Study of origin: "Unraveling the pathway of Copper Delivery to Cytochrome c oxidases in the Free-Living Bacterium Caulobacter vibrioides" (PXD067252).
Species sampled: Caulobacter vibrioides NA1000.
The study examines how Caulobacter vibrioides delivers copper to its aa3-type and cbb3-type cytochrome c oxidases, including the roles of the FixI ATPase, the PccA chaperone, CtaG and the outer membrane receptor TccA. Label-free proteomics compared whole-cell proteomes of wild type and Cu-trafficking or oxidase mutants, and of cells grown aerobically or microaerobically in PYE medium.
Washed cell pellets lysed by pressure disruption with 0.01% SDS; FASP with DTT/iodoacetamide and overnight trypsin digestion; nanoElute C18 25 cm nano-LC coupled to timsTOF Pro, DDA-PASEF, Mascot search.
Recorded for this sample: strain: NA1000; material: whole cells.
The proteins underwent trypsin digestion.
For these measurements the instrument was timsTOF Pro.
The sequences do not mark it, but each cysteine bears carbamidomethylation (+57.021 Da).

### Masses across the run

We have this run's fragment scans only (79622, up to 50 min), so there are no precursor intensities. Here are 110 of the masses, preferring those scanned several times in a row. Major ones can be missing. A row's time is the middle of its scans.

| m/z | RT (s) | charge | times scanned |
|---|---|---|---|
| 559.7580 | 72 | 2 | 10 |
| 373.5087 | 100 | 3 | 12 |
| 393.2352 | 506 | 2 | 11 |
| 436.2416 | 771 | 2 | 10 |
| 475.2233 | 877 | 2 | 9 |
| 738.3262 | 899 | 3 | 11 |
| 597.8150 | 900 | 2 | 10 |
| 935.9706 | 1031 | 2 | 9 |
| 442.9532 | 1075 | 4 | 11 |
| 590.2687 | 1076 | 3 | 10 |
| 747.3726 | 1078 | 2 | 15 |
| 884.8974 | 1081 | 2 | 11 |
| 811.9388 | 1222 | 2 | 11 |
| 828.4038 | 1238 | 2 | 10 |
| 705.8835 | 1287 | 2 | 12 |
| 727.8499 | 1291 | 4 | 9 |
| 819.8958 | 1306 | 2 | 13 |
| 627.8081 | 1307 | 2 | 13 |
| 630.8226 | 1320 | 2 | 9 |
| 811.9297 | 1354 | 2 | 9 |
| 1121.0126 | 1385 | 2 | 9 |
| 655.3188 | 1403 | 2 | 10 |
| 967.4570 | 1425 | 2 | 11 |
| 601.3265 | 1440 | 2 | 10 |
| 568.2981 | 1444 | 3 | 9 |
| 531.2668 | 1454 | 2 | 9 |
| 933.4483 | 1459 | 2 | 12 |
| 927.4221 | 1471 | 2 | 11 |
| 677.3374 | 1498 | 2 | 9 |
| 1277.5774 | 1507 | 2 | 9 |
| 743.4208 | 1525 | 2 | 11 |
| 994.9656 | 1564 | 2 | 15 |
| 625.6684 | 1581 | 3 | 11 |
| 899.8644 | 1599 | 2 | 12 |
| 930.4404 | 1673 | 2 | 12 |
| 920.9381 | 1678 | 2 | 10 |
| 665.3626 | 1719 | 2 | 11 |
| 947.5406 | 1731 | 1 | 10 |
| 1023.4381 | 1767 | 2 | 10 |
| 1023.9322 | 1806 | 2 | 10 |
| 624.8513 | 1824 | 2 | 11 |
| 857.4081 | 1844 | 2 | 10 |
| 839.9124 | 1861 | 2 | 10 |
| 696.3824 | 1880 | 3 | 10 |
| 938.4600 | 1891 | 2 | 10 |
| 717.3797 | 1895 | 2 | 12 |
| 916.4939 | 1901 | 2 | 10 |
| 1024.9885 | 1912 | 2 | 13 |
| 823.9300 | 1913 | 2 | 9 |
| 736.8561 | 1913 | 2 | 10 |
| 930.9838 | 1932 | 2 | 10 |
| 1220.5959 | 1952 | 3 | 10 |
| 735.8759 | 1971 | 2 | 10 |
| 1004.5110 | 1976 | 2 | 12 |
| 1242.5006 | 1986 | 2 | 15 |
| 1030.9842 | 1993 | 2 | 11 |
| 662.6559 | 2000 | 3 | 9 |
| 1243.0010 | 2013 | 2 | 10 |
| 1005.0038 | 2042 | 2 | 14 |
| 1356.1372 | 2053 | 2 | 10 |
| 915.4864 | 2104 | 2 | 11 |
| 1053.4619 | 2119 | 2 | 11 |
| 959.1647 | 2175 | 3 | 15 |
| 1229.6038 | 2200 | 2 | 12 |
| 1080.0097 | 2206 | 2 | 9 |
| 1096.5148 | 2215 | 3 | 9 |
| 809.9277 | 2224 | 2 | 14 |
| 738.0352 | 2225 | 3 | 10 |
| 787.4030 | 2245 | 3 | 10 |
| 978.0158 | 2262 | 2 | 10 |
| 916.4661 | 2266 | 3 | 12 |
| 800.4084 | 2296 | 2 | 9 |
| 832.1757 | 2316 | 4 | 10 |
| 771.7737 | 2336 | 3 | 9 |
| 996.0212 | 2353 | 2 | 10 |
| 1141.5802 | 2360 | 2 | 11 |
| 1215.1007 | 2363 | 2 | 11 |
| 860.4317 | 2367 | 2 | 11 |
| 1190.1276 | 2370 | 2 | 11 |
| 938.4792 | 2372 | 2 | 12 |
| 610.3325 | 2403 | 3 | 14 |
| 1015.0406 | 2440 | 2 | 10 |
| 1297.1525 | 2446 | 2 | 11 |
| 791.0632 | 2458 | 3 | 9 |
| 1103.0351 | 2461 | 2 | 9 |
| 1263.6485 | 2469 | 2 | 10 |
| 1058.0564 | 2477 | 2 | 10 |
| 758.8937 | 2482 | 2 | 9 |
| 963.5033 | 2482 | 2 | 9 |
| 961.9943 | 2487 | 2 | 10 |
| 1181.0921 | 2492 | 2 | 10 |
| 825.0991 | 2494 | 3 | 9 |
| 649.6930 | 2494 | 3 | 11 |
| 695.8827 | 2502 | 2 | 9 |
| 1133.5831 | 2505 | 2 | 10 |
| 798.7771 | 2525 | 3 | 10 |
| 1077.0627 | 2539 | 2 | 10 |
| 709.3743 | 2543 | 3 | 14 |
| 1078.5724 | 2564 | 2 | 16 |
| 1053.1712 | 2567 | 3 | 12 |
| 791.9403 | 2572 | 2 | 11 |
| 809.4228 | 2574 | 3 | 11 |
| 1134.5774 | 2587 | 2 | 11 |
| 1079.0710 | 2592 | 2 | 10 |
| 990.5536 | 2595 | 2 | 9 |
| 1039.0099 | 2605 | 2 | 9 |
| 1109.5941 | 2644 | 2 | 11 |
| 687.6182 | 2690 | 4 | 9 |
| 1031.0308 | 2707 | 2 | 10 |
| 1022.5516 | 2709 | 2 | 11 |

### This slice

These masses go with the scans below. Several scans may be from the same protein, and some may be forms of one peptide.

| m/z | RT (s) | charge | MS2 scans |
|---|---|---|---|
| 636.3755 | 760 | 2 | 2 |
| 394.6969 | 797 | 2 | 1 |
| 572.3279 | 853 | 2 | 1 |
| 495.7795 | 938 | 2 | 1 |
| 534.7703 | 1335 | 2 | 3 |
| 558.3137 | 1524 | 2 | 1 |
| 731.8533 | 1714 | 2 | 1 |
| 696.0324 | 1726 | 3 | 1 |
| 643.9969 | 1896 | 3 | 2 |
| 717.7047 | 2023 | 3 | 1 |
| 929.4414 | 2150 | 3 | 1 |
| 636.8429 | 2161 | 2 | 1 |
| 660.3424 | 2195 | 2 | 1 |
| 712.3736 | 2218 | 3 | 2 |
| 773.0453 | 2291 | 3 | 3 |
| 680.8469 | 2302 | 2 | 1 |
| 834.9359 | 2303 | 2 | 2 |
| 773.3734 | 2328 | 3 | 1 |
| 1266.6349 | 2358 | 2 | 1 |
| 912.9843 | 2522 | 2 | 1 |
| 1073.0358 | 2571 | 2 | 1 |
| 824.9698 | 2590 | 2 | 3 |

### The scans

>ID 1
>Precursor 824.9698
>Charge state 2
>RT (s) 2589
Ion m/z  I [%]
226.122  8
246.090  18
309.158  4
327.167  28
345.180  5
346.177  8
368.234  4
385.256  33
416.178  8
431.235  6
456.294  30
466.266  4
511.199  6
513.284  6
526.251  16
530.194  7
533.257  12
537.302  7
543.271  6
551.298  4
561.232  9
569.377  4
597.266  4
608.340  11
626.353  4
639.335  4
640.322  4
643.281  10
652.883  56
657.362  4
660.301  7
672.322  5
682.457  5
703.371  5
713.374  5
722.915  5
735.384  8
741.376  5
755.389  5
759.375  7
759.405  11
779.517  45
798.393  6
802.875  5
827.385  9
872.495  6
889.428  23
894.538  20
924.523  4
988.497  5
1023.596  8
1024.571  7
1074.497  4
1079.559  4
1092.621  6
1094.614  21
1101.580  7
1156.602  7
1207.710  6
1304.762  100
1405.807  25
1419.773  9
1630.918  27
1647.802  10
Labelled peaks:
385.256 y3
456.294 y4
569.377 y5
682.457 y6
779.517 y7
894.538 y8
1023.596 y9
1094.614 y10
1207.710 y11
1304.762 y12
652.883 y12++
1405.807 y13
345.180 b4
626.353 b7
755.389 b8
368.234 y3-NH3
226.122 b3-H2O
327.167 b4-H2O
537.302 b6-H2O
608.340 b7-H2O
526.251 PLAED internal
Proposed peptides:
1) AATTPLAEDPLLAPLR, 99%
From: Conserved hypothetical cytosolic protein (CCNA_01109, A0A0H3C8N6)

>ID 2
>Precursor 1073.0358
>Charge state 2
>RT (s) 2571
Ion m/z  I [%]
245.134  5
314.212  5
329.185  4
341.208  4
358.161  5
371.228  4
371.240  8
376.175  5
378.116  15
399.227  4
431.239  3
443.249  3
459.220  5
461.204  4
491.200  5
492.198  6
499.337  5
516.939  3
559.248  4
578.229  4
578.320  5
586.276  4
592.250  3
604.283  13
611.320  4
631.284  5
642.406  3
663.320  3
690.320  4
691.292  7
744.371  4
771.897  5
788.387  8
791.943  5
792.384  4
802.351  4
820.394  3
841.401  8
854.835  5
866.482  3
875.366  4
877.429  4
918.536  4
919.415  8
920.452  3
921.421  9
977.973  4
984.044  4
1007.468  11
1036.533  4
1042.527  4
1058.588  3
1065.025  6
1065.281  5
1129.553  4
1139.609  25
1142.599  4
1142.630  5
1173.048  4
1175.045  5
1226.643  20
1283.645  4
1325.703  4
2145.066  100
Labelled peaks:
371.240 y3
642.406 y6
1139.609 y11
1226.643 y12
1325.703 y13
245.134 b2
376.175 b3
491.200 b4
604.283 b5
919.415 b8
1007.468 y19-H2O++
358.161 b3-H2O
586.276 b5-H2O
802.351 b7-H2O
2145.066 precursor
378.116 MMD internal
461.204 MDIT internal
Proposed peptides:
1) IMMDITDVSPGDVETGLPVR, 90%
From: 3-hydroxy-3-methylglutaryl CoA synthase (CCNA_01498, A0A0H3C882)

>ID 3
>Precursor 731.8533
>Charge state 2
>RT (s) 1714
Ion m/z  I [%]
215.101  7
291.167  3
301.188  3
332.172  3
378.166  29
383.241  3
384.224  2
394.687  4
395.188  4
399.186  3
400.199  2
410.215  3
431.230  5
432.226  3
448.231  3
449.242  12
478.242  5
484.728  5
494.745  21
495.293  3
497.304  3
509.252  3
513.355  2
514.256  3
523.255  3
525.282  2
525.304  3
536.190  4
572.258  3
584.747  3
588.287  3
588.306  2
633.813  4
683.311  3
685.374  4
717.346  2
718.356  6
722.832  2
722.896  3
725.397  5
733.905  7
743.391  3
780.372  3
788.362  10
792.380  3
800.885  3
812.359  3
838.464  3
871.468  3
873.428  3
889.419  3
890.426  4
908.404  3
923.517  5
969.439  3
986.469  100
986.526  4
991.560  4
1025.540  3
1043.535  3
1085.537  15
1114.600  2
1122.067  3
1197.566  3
Labelled peaks:
588.287 y4
788.362 y6
394.687 y6++
889.419 y7
986.469 y8
1085.537 y9
215.101 b2
378.166 b3
969.439 y8-NH3
484.728 y8-H2O++
399.186 PTAE internal
683.311 PTAEHF internal
395.188 y6++ 13C
Proposed peptides:
1) VDYVPTAEHFER, 99%
From: TetR-family transcriptional regulator (CCNA_03217, A0A0H3CBR6)

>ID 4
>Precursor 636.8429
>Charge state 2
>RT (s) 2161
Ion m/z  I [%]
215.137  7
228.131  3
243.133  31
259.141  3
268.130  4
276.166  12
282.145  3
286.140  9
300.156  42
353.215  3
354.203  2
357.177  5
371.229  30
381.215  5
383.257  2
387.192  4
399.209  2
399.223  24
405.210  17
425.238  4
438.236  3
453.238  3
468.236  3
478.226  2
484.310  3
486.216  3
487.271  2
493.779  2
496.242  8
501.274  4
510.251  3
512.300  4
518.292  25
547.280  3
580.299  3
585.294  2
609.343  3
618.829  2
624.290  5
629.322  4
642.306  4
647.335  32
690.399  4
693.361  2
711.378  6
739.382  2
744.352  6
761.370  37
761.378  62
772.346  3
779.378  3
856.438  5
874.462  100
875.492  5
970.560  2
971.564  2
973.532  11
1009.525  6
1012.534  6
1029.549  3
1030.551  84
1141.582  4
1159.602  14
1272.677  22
Labelled peaks:
276.166 y2
405.210 y3
518.292 y4
647.335 y5
761.378 y6
874.462 y7
973.532 y8
487.271 y8++
1030.551 y9
1159.602 y10
580.299 y10++
243.133 b2
300.156 b3
399.223 b4
259.141 y2-NH3
629.322 y5-H2O
744.352 y6-NH3
1012.534 y9-H2O
1141.582 y10-H2O
282.145 b3-H2O
381.215 b4-H2O
215.137 a2
371.229 a4
1272.677 precursor
268.130 EGV-H2O internal
286.140 EGV internal
357.177 LNE internal
486.216 NEIE internal
Proposed peptides:
1) LEGVLNEIETR, 99%
From: Flagellar assembly protein FliX (fliX, O32348)

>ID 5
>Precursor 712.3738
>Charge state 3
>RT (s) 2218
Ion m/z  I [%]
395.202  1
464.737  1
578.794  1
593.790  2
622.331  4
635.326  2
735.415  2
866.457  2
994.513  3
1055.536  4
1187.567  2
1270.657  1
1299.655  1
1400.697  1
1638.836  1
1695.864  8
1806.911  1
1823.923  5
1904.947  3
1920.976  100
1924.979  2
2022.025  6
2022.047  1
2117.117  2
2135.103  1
Labelled peaks:
395.202 y3
622.331 y5
735.415 y6
866.457 y7
994.513 y8
1638.836 y13
1695.864 y14
1823.923 y15
1920.976 y16
2022.025 y17
1400.697 b12
1806.911 y15-NH3
2135.103 precursor
Proposed peptides:
1) ITPQGYREPVQMINLGYR, 99%
From: TonB-dependent receptor (CCNA_00858, A0A0H3C6P3)

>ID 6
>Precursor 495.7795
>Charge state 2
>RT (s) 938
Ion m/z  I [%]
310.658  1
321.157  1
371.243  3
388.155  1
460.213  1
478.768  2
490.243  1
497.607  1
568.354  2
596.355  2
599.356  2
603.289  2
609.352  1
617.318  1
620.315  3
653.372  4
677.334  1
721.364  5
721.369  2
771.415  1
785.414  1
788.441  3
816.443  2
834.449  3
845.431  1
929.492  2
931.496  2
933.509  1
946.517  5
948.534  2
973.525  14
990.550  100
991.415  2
Labelled peaks:
620.315 y5
310.658 y5++
721.364 y6
834.449 y7
371.243 b3
596.355 b5
653.372 b6
816.443 b7
321.157 y2-NH3
603.289 y5-NH3
568.354 a5
788.441 a7
990.550 precursor
Proposed peptides:
1) RITPQGYR, 99%
From: TonB-dependent receptor (CCNA_00858, A0A0H3C6P3)

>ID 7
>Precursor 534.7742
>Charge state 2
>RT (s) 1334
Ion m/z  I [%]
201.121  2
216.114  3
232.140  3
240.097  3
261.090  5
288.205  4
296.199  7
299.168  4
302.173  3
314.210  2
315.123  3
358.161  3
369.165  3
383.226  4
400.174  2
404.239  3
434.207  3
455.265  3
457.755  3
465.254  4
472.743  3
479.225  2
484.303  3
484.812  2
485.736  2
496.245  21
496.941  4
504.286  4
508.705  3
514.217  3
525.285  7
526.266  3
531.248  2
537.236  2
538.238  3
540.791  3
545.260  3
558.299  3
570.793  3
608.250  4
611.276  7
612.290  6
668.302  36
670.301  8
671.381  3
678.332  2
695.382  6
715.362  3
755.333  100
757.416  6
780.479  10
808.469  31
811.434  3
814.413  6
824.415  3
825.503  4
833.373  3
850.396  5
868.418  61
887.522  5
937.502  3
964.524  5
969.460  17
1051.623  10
Labelled peaks:
496.245 y4
611.276 y5
668.302 y6
755.333 y7
868.418 y8
969.460 y9
201.121 b2
314.210 b3
479.225 y4-NH3
369.165 y7-H2O++
850.396 y8-H2O
296.199 b3-H2O
383.226 b4-H2O
526.266 precursor-NH3++
302.173 TLS internal
Proposed peptides:
1) VTLSGDASYR, 90%
From: TonB-dependent receptor (CCNA_00858, A0A0H3C6P3)

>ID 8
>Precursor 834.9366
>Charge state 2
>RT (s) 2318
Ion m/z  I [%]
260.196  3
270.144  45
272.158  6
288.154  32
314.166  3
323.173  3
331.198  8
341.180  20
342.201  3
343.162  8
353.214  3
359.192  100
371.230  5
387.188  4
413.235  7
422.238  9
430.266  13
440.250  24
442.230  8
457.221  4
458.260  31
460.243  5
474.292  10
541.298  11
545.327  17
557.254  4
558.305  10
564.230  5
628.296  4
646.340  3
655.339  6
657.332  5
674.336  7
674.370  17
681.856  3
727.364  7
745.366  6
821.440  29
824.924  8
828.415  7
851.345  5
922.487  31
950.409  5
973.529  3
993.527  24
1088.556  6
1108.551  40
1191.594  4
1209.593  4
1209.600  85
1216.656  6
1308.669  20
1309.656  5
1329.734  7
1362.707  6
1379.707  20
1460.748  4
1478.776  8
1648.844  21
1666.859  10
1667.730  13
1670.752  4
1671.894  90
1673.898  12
Labelled peaks: -
Proposed peptides: unidentified
A peptide near this m/z would explain some peaks: STVAVTDATFEADVLK (2+, m/z 833.93): y2 260.196, b3 288.154, b4 359.192, b5 458.260, y4 474.292, y5 545.327, b7 674.336, y6 674.370, y7 821.440, y8 922.487, y9 993.527, y10 1108.551, y11 1209.600, y12 1308.669, y13 1379.707, y14 1478.776

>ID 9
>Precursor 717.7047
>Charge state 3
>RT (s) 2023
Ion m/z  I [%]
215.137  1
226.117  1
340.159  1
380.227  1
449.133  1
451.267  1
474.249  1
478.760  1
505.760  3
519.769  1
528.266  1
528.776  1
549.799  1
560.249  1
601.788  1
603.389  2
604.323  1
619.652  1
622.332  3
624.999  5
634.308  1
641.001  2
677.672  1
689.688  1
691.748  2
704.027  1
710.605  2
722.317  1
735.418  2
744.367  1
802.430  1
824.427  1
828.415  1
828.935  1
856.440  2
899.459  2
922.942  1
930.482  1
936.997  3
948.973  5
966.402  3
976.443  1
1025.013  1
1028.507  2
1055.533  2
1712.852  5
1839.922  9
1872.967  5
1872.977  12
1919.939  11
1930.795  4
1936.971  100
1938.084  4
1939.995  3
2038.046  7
Relative to scan 5, the neutral mass is about 15.99 Da heavier. Recurring here: that scan's y5 and y6. Moved by the same mass: that scan's y15 to 1839.922, y16 to 1936.971, y17 to 2038.046.
Labelled peaks:
622.332 y5
735.418 y6
505.760 y8++
856.440 y14++
1839.922 y15
1936.971 y16
2038.046 y17
215.137 b2
1872.977 y16-CH4SO
1919.939 y16-NH3
Proposed peptides:
1) ITPQGYREPVQM[+15.9949]INLGYR, 90%
From: TonB-dependent receptor (CCNA_00858, A0A0H3C6P3)

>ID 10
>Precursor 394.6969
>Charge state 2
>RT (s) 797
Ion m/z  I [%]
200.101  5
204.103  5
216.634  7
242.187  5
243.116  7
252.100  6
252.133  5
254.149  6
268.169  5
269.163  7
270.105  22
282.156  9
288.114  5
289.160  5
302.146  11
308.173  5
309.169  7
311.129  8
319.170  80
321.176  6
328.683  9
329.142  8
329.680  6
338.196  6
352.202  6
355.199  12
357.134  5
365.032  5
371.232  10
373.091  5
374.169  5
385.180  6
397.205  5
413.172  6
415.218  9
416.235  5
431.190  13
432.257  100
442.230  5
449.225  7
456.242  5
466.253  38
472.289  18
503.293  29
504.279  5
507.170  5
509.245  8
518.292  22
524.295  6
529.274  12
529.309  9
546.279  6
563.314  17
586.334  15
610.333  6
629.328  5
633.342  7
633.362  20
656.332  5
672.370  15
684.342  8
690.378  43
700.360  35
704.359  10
Labelled peaks:
319.170 y3
432.257 y4
216.634 y4++
503.293 y5
586.334 y6
357.134 b4
302.146 y3-NH3
684.342 y7-NH3
355.199 T[-18.0106]ALS internal
Proposed peptides:
1) SDT[-18.0106]ALSGR, 85%
From: TonB-dependent receptor (CCNA_00858, A0A0H3C6P3)

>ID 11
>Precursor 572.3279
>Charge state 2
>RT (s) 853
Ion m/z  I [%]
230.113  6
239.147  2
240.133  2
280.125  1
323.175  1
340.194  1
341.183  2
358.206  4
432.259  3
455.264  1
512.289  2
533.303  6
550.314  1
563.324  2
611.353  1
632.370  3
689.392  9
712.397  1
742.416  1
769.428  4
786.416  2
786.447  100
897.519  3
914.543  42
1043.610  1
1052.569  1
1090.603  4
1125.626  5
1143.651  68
Labelled peaks:
432.259 y4
533.303 y5
632.370 y6
689.392 y7
786.447 y8
914.543 y9
230.113 b2
358.206 b3
455.264 b4
512.289 b5
611.353 b6
712.397 b7
769.428 b8
897.519 y9-NH3
340.194 b3-H2O
341.183 b3-NH3
563.324 precursor-H2O++
1143.651 precursor
Proposed peptides:
1) TQKPGVTGTVR, 99%
From: TonB-dependent receptor (CCNA_00858, A0A0H3C6P3)

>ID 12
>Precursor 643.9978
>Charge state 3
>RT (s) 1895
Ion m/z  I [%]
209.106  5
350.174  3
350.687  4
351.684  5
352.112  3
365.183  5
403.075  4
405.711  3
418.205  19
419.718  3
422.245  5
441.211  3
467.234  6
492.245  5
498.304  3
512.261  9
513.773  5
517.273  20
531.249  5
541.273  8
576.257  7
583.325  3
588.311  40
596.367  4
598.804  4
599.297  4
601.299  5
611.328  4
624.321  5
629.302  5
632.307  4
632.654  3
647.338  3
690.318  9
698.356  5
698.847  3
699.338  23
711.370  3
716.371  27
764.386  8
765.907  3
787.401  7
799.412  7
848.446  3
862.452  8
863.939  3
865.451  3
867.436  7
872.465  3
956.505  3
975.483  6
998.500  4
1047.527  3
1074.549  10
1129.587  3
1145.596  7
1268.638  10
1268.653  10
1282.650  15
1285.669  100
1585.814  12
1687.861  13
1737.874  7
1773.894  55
Labelled peaks:
418.205 y3
517.273 y4
588.311 y5
716.371 y6
787.401 y7
975.483 y9
1074.549 y10
1145.596 y11
1282.650 y12
1585.814 y15
1773.894 y17
698.356 y6-H2O
699.338 y6-NH3
350.174 y6-NH3++
531.249 b6-H2O
419.718 b9-H2O++
598.804 b13-H2O++
698.847 b15-NH3++
1737.874 b18-H2O
209.106 HA internal
Proposed peptides:
1) GVSTGFVHAVSTAQAVQDR, 99%
From: Conserved hypothetical cytosolic protein (CCNA_01109, A0A0H3C8N6)

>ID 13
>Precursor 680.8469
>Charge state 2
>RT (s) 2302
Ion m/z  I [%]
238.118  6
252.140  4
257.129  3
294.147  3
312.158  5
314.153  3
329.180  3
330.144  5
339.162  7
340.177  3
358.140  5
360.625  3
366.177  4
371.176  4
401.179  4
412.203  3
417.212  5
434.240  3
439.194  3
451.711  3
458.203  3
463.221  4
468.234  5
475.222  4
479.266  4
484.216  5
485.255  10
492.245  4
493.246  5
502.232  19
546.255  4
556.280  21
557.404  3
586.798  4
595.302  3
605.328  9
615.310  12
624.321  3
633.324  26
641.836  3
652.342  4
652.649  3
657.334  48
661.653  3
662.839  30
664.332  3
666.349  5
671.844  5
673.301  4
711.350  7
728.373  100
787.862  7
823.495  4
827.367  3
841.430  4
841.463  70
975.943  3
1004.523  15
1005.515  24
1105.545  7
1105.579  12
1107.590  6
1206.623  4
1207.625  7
Labelled peaks:
485.255 y3
556.280 y4
657.334 y5
728.373 y6
841.463 y7
1004.523 y8
1105.579 y9
1206.623 y10
652.342 y11++
633.324 b6
711.350 y6-NH3
595.302 y10-NH3++
238.118 b3-H2O
339.162 b4-H2O
502.232 b5-H2O
615.310 b6-H2O
1005.515 b10-H2O
605.328 a6
671.844 precursor-H2O++
463.221 PTTY internal
Proposed peptides:
1) GPTTYLATAFYR, 99%
From: TonB-dependent receptor (CCNA_00858, A0A0H3C6P3)

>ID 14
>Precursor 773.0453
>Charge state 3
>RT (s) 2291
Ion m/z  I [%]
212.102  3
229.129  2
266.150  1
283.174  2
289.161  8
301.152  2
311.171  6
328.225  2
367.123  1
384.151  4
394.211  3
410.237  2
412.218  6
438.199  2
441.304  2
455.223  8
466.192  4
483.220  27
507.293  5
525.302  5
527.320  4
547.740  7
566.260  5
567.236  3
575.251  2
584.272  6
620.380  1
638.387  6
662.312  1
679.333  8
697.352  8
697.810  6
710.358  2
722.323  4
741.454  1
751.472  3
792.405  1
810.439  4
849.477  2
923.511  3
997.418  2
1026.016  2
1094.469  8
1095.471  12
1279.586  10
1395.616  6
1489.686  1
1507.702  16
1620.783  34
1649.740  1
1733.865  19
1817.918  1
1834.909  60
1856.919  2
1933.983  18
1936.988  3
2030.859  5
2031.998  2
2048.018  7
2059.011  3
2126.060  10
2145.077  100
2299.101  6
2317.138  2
Labelled peaks:
289.161 y2
575.251 y5
722.323 y6
997.418 y9
1094.469 y10
547.740 y10++
1279.586 y12
697.810 y13++
1507.702 y14
1620.783 y15
1733.865 y16
1834.909 y17
1933.983 y18
2048.018 y19
2145.077 y20
384.151 b4
483.220 b5
584.272 b6
697.352 b7
810.439 b8
923.511 b9
1856.919 b18
1489.686 y14-H2O
367.123 b4-NH3
466.192 b5-NH3
566.260 b6-H2O
567.236 b6-NH3
679.333 b7-H2O
455.223 a5
2317.138 precursor
212.102 PN internal
301.152 DGK internal
311.171 PNV internal
328.225 TIL internal
412.218 PNVT internal
441.304 TILI internal
525.302 PNVTI internal
638.387 PNVTIL internal
Proposed peptides:
1) GDPNVTILIDGKPSGMFNGDNR, 99%
From: TonB-dependent receptor (CCNA_00858, A0A0H3C6P3)

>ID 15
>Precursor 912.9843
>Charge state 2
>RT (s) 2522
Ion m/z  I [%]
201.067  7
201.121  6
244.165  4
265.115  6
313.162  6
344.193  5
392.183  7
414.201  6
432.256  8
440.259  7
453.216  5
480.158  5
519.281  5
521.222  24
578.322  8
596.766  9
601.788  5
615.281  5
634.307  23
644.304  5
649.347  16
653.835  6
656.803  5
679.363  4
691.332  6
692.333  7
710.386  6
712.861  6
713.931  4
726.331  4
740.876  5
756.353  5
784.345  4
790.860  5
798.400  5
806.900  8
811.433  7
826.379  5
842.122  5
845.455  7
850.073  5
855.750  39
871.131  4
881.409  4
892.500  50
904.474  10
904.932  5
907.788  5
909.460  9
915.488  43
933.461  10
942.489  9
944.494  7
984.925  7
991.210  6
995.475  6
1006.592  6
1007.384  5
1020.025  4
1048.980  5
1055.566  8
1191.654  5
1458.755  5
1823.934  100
Labelled peaks:
244.165 y2
892.500 y8
1191.654 y11
392.183 b3
521.222 b4
634.307 b5
691.332 b6
933.461 b8
201.121 a2
904.474 precursor-NH3++
519.281 LYEI internal
649.347 PPAFHV internal
Proposed peptides:
1) DLYEIGEIPPAFHVPK, 90%
From: Alcohol dehydrogenase (CCNA_03181, A0A0H3CCH1)

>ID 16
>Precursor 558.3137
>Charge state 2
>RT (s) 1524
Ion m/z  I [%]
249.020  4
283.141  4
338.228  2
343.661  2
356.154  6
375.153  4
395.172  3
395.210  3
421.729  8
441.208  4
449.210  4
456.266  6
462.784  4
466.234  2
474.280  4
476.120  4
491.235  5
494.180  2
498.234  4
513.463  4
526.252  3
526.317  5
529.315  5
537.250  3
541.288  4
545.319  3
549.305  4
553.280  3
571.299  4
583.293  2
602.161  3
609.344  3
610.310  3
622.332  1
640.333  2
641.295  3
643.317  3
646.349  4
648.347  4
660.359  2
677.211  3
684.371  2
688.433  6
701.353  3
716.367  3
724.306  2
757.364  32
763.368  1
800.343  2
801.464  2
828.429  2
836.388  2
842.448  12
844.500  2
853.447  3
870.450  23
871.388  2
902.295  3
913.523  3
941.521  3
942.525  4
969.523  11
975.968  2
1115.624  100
Labelled peaks:
660.359 y6
456.266 b3
571.299 b4
757.364 b6
870.450 b7
969.523 b8
553.280 b4-H2O
842.448 a7
941.521 a8
549.305 precursor-H2O++
1115.624 precursor
Proposed peptides:
1) WIRDEGIVK, 98%
From: 3-hydroxy-3-methylglutaryl CoA synthase (CCNA_01498, A0A0H3C882)

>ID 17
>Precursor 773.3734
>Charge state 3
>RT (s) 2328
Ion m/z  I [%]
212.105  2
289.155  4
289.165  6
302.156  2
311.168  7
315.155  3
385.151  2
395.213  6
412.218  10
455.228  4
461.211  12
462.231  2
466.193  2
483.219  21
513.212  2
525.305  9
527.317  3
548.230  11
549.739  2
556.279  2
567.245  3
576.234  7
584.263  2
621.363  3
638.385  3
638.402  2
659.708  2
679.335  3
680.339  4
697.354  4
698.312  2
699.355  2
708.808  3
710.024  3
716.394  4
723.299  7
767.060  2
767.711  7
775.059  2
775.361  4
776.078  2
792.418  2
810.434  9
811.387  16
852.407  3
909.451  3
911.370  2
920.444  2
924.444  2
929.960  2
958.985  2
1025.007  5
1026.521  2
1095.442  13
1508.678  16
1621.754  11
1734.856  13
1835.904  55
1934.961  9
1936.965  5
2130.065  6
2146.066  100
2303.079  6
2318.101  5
Against scan 14, this peptide measures about 0.98 Da heavier. Shared peaks include scan 14's b5, b6, b7, b8 and y2. Shifted by that mass, divided by the ion's charge: that scan's y5 to 576.234, y6 to 723.299, y10 to 1095.442, y10++ to 548.230, y13++ to 698.312.
Labelled peaks:
289.165 y2
461.211 y4
576.234 y5
723.299 y6
911.370 y8
1095.442 y10
548.230 y10++
698.312 y13++
1508.678 y14
1621.754 y15
811.387 y15++
1734.856 y16
1835.904 y17
1934.961 y18
1025.007 y19++
2146.066 y20
483.219 b5
584.263 b6
697.354 b7
810.434 b8
909.451 y17-H2O++
958.985 y18-H2O++
466.193 b5-NH3
567.245 b6-NH3
679.335 b7-H2O
792.418 b8-H2O
920.444 b18-H2O++
455.228 a5
767.711 precursor-NH3+++
2318.101 precursor
212.105 PN internal
412.218 PNVT internal
525.305 PNVTI internal
638.385 PNVTIL internal
Proposed peptides:
1) GDPNVTILIDGKPSGMFN[+0.9840]GDNR, 99%
From: TonB-dependent receptor (CCNA_00858, A0A0H3C6P3)

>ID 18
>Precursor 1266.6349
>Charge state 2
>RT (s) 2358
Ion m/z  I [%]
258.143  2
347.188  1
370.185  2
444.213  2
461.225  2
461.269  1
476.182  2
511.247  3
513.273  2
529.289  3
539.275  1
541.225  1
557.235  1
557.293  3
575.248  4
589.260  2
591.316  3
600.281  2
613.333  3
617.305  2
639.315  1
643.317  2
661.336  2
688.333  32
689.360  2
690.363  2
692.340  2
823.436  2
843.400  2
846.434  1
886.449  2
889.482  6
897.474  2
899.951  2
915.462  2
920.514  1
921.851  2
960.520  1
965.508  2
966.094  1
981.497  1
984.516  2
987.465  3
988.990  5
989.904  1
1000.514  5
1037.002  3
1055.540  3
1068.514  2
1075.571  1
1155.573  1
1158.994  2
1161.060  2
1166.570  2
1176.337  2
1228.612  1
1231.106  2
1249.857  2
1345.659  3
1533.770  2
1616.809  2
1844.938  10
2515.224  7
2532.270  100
Labelled peaks:
347.188 y3
591.316 y5
1345.659 y13
1533.770 y15
1844.938 y18
557.293 b6
688.333 b7
886.449 b9
258.143 y2-H2O
1055.540 y10-H2O
539.275 b6-H2O
981.497 b10-H2O
2532.270 precursor
613.333 PTVMIA internal
Proposed peptides:
1) VIDASAMPTITSGNTNAPTVMIAEK, 90%
From: GMC family oxidoreductase (CCNA_01337, A0A0H3C713)

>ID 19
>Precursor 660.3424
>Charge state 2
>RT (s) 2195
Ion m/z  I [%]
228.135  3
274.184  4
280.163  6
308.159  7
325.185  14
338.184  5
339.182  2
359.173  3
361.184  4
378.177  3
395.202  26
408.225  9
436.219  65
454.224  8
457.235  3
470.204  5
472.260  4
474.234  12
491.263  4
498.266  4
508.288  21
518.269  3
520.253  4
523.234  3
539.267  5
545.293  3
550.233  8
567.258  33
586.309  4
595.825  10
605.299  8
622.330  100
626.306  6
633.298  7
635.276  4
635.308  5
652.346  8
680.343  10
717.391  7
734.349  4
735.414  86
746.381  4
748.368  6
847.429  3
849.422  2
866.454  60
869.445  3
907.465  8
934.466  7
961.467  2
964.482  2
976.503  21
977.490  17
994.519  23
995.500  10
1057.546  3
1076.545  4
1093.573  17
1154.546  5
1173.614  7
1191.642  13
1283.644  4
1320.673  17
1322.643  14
Relative to scan 5, this peptide measures about 815.43 Da lighter. Recurring here: scan 5's y3, y5, y6, y7 and y8.
Labelled peaks:
338.184 y2
395.202 y3
508.288 y4
622.330 y5
735.414 y6
866.454 y7
994.519 y8
1093.573 y9
595.825 y10++
454.224 b4
378.177 y3-NH3
491.263 y4-NH3
605.299 y5-NH3
849.422 y7-NH3
977.490 y8-NH3
1076.545 y9-NH3
1173.614 y10-NH3
308.159 b3-H2O
436.219 b4-H2O
567.258 b5-H2O
680.343 b6-H2O
907.465 b8-H2O
964.482 b9-H2O
228.135 VQ internal
325.185 PVQ internal
359.173 VQM internal
472.260 VQMI internal
Proposed peptides:
1) EPVQMINLGYR, 99%
From: TonB-dependent receptor (CCNA_00858, A0A0H3C6P3)

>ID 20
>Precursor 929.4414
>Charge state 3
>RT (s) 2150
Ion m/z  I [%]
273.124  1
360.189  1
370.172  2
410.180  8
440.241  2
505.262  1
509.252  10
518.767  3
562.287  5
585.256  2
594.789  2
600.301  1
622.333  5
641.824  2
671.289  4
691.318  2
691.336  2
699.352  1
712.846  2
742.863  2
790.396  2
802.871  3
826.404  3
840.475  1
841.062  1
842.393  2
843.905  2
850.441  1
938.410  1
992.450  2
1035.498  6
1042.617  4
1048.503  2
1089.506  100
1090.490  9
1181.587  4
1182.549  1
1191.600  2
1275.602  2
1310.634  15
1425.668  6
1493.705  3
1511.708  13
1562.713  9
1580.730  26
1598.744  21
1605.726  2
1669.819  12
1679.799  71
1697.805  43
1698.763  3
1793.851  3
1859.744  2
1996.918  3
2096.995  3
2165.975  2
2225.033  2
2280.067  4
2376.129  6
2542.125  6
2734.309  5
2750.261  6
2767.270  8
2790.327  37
Labelled peaks: -
Proposed peptides: no confident match

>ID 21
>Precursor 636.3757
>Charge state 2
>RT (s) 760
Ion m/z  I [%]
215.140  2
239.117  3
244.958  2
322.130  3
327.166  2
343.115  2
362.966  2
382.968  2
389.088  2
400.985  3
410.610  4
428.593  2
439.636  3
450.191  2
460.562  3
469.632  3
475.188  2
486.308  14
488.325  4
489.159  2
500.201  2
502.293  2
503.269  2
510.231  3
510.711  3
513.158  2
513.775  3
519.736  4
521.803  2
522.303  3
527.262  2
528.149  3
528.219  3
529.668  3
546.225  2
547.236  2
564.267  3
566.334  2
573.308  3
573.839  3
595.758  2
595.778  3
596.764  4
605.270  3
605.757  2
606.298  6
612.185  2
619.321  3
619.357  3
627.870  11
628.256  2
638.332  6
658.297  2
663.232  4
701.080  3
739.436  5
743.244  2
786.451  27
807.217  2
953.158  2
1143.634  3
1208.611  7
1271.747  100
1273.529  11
Against scan 11, the neutral mass is about 128.10 Da heavier. Shared peaks include that scan's y8. Moved by the same mass: that scan's b3 to 486.308 (b4 here), b6 to 739.436 (b7 here).
Labelled peaks:
786.451 y8
521.803 y10++
1143.634 y11
486.308 b4
739.436 b7
566.334 b5-NH3
627.870 precursor-NH3++
1271.747 precursor
522.303 y10++ 13C
Proposed peptides:
1) KTQKPGVTGTVR, 90%
From: TonB-dependent receptor (CCNA_00858, A0A0H3C6P3)

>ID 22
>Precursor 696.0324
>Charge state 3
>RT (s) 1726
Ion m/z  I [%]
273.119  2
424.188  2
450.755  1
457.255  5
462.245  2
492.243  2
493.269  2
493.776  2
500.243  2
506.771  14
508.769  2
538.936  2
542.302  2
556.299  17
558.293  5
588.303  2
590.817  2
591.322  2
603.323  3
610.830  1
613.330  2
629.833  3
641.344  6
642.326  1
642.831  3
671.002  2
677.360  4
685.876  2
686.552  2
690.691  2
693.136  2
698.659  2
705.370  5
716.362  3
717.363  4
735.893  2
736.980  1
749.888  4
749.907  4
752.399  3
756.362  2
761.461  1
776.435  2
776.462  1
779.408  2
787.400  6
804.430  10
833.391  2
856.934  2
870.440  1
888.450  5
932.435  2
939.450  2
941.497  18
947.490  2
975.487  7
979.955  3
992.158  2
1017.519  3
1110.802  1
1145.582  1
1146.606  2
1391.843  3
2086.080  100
Against scan 12, the neutral mass is about 156.10 Da heavier. Recurring here: scan 12's y5, y6, y7, y9 and y11.
Labelled peaks:
588.303 y5
716.362 y6
787.400 y7
888.450 y8
975.487 y9
1145.582 y11
558.293 b6
705.370 b7
804.430 b8
941.497 b9
506.771 b10++
556.299 b11++
749.888 b15++
273.119 y2-NH3
500.243 y4-NH3
870.440 y8-H2O
462.245 b9-H2O++
590.817 b12-H2O++
641.344 b13-H2O++
677.360 b14-NH3++
947.490 b19-H2O++
776.435 a8
591.322 b12-H2O++ 13C
Proposed peptides:
1) RGVSTGFVHAVSTAQAVQDR, 99%
From: Conserved hypothetical cytosolic protein (CCNA_01109, A0A0H3C8N6)

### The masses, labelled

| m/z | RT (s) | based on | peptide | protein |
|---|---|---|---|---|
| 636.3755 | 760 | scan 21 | KTQKPGVTGTVR | TonB-dependent receptor (A0A0H3C6P3) |
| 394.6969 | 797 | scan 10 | SDT[-18.0106]ALSGR | TonB-dependent receptor (A0A0H3C6P3) |
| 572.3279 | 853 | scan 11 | TQKPGVTGTVR | TonB-dependent receptor (A0A0H3C6P3) |
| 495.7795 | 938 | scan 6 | RITPQGYR | TonB-dependent receptor (A0A0H3C6P3) |
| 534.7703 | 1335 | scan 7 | VTLSGDASYR | TonB-dependent receptor (A0A0H3C6P3) |
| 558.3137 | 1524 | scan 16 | WIRDEGIVK | 3-hydroxy-3-methylglutaryl CoA synthase (A0A0H3C882) |
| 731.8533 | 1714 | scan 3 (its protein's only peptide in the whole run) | VDYVPTAEHFER | TetR-family transcriptional regulator (A0A0H3CBR6) (rests on one peptide) |
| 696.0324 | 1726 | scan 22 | RGVSTGFVHAVSTAQAVQDR | Conserved hypothetical cytosolic protein (A0A0H3C8N6) |
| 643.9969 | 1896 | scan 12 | GVSTGFVHAVSTAQAVQDR | Conserved hypothetical cytosolic protein (A0A0H3C8N6) |
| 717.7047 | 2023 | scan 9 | ITPQGYREPVQM[+15.9949]INLGYR | TonB-dependent receptor (A0A0H3C6P3) |
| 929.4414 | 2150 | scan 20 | no label | - |
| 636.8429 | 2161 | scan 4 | LEGVLNEIETR | fliX |
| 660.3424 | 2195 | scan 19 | EPVQMINLGYR | TonB-dependent receptor (A0A0H3C6P3) |
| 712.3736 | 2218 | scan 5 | ITPQGYREPVQMINLGYR | TonB-dependent receptor (A0A0H3C6P3) |
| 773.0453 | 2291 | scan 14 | GDPNVTILIDGKPSGMFNGDNR | TonB-dependent receptor (A0A0H3C6P3) |
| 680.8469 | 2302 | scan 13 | GPTTYLATAFYR | TonB-dependent receptor (A0A0H3C6P3) |
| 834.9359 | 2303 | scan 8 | no label | - |
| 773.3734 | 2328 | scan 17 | GDPNVTILIDGKPSGMFN[+0.9840]GDNR | TonB-dependent receptor (A0A0H3C6P3) |
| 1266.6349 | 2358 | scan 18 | VIDASAMPTITSGNTNAPTVMIAEK | GMC family oxidoreductase (A0A0H3C713) |
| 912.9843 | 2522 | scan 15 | DLYEIGEIPPAFHVPK | Alcohol dehydrogenase (A0A0H3CCH1) |
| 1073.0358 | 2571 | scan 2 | IMMDITDVSPGDVETGLPVR | 3-hydroxy-3-methylglutaryl CoA synthase (A0A0H3C882) |
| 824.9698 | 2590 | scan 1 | AATTPLAEDPLLAPLR | Conserved hypothetical cytosolic protein (A0A0H3C8N6) |

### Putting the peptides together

- Scans 1, 12 and 22: 3 peptides of Conserved hypothetical cytosolic protein (CCNA_01109, A0A0H3C8N6). These scans cover residues 170-189 and 193-208 of its 596 residues.
- Scans 2 and 16: 2 peptides of 3-hydroxy-3-methylglutaryl CoA synthase (CCNA_01498, A0A0H3C882). These scans cover residues 194-202 and 432-451 of its 488 residues.
- Scans 5, 6, 7, 9, 10, 11, 13, 14, 17, 19 and 21: 9 peptides of TonB-dependent receptor (CCNA_00858, A0A0H3C6P3). These scans cover residues 107-128, 168-179, 201-210, 538-549, 619-626 and 649-667 of its 737 residues.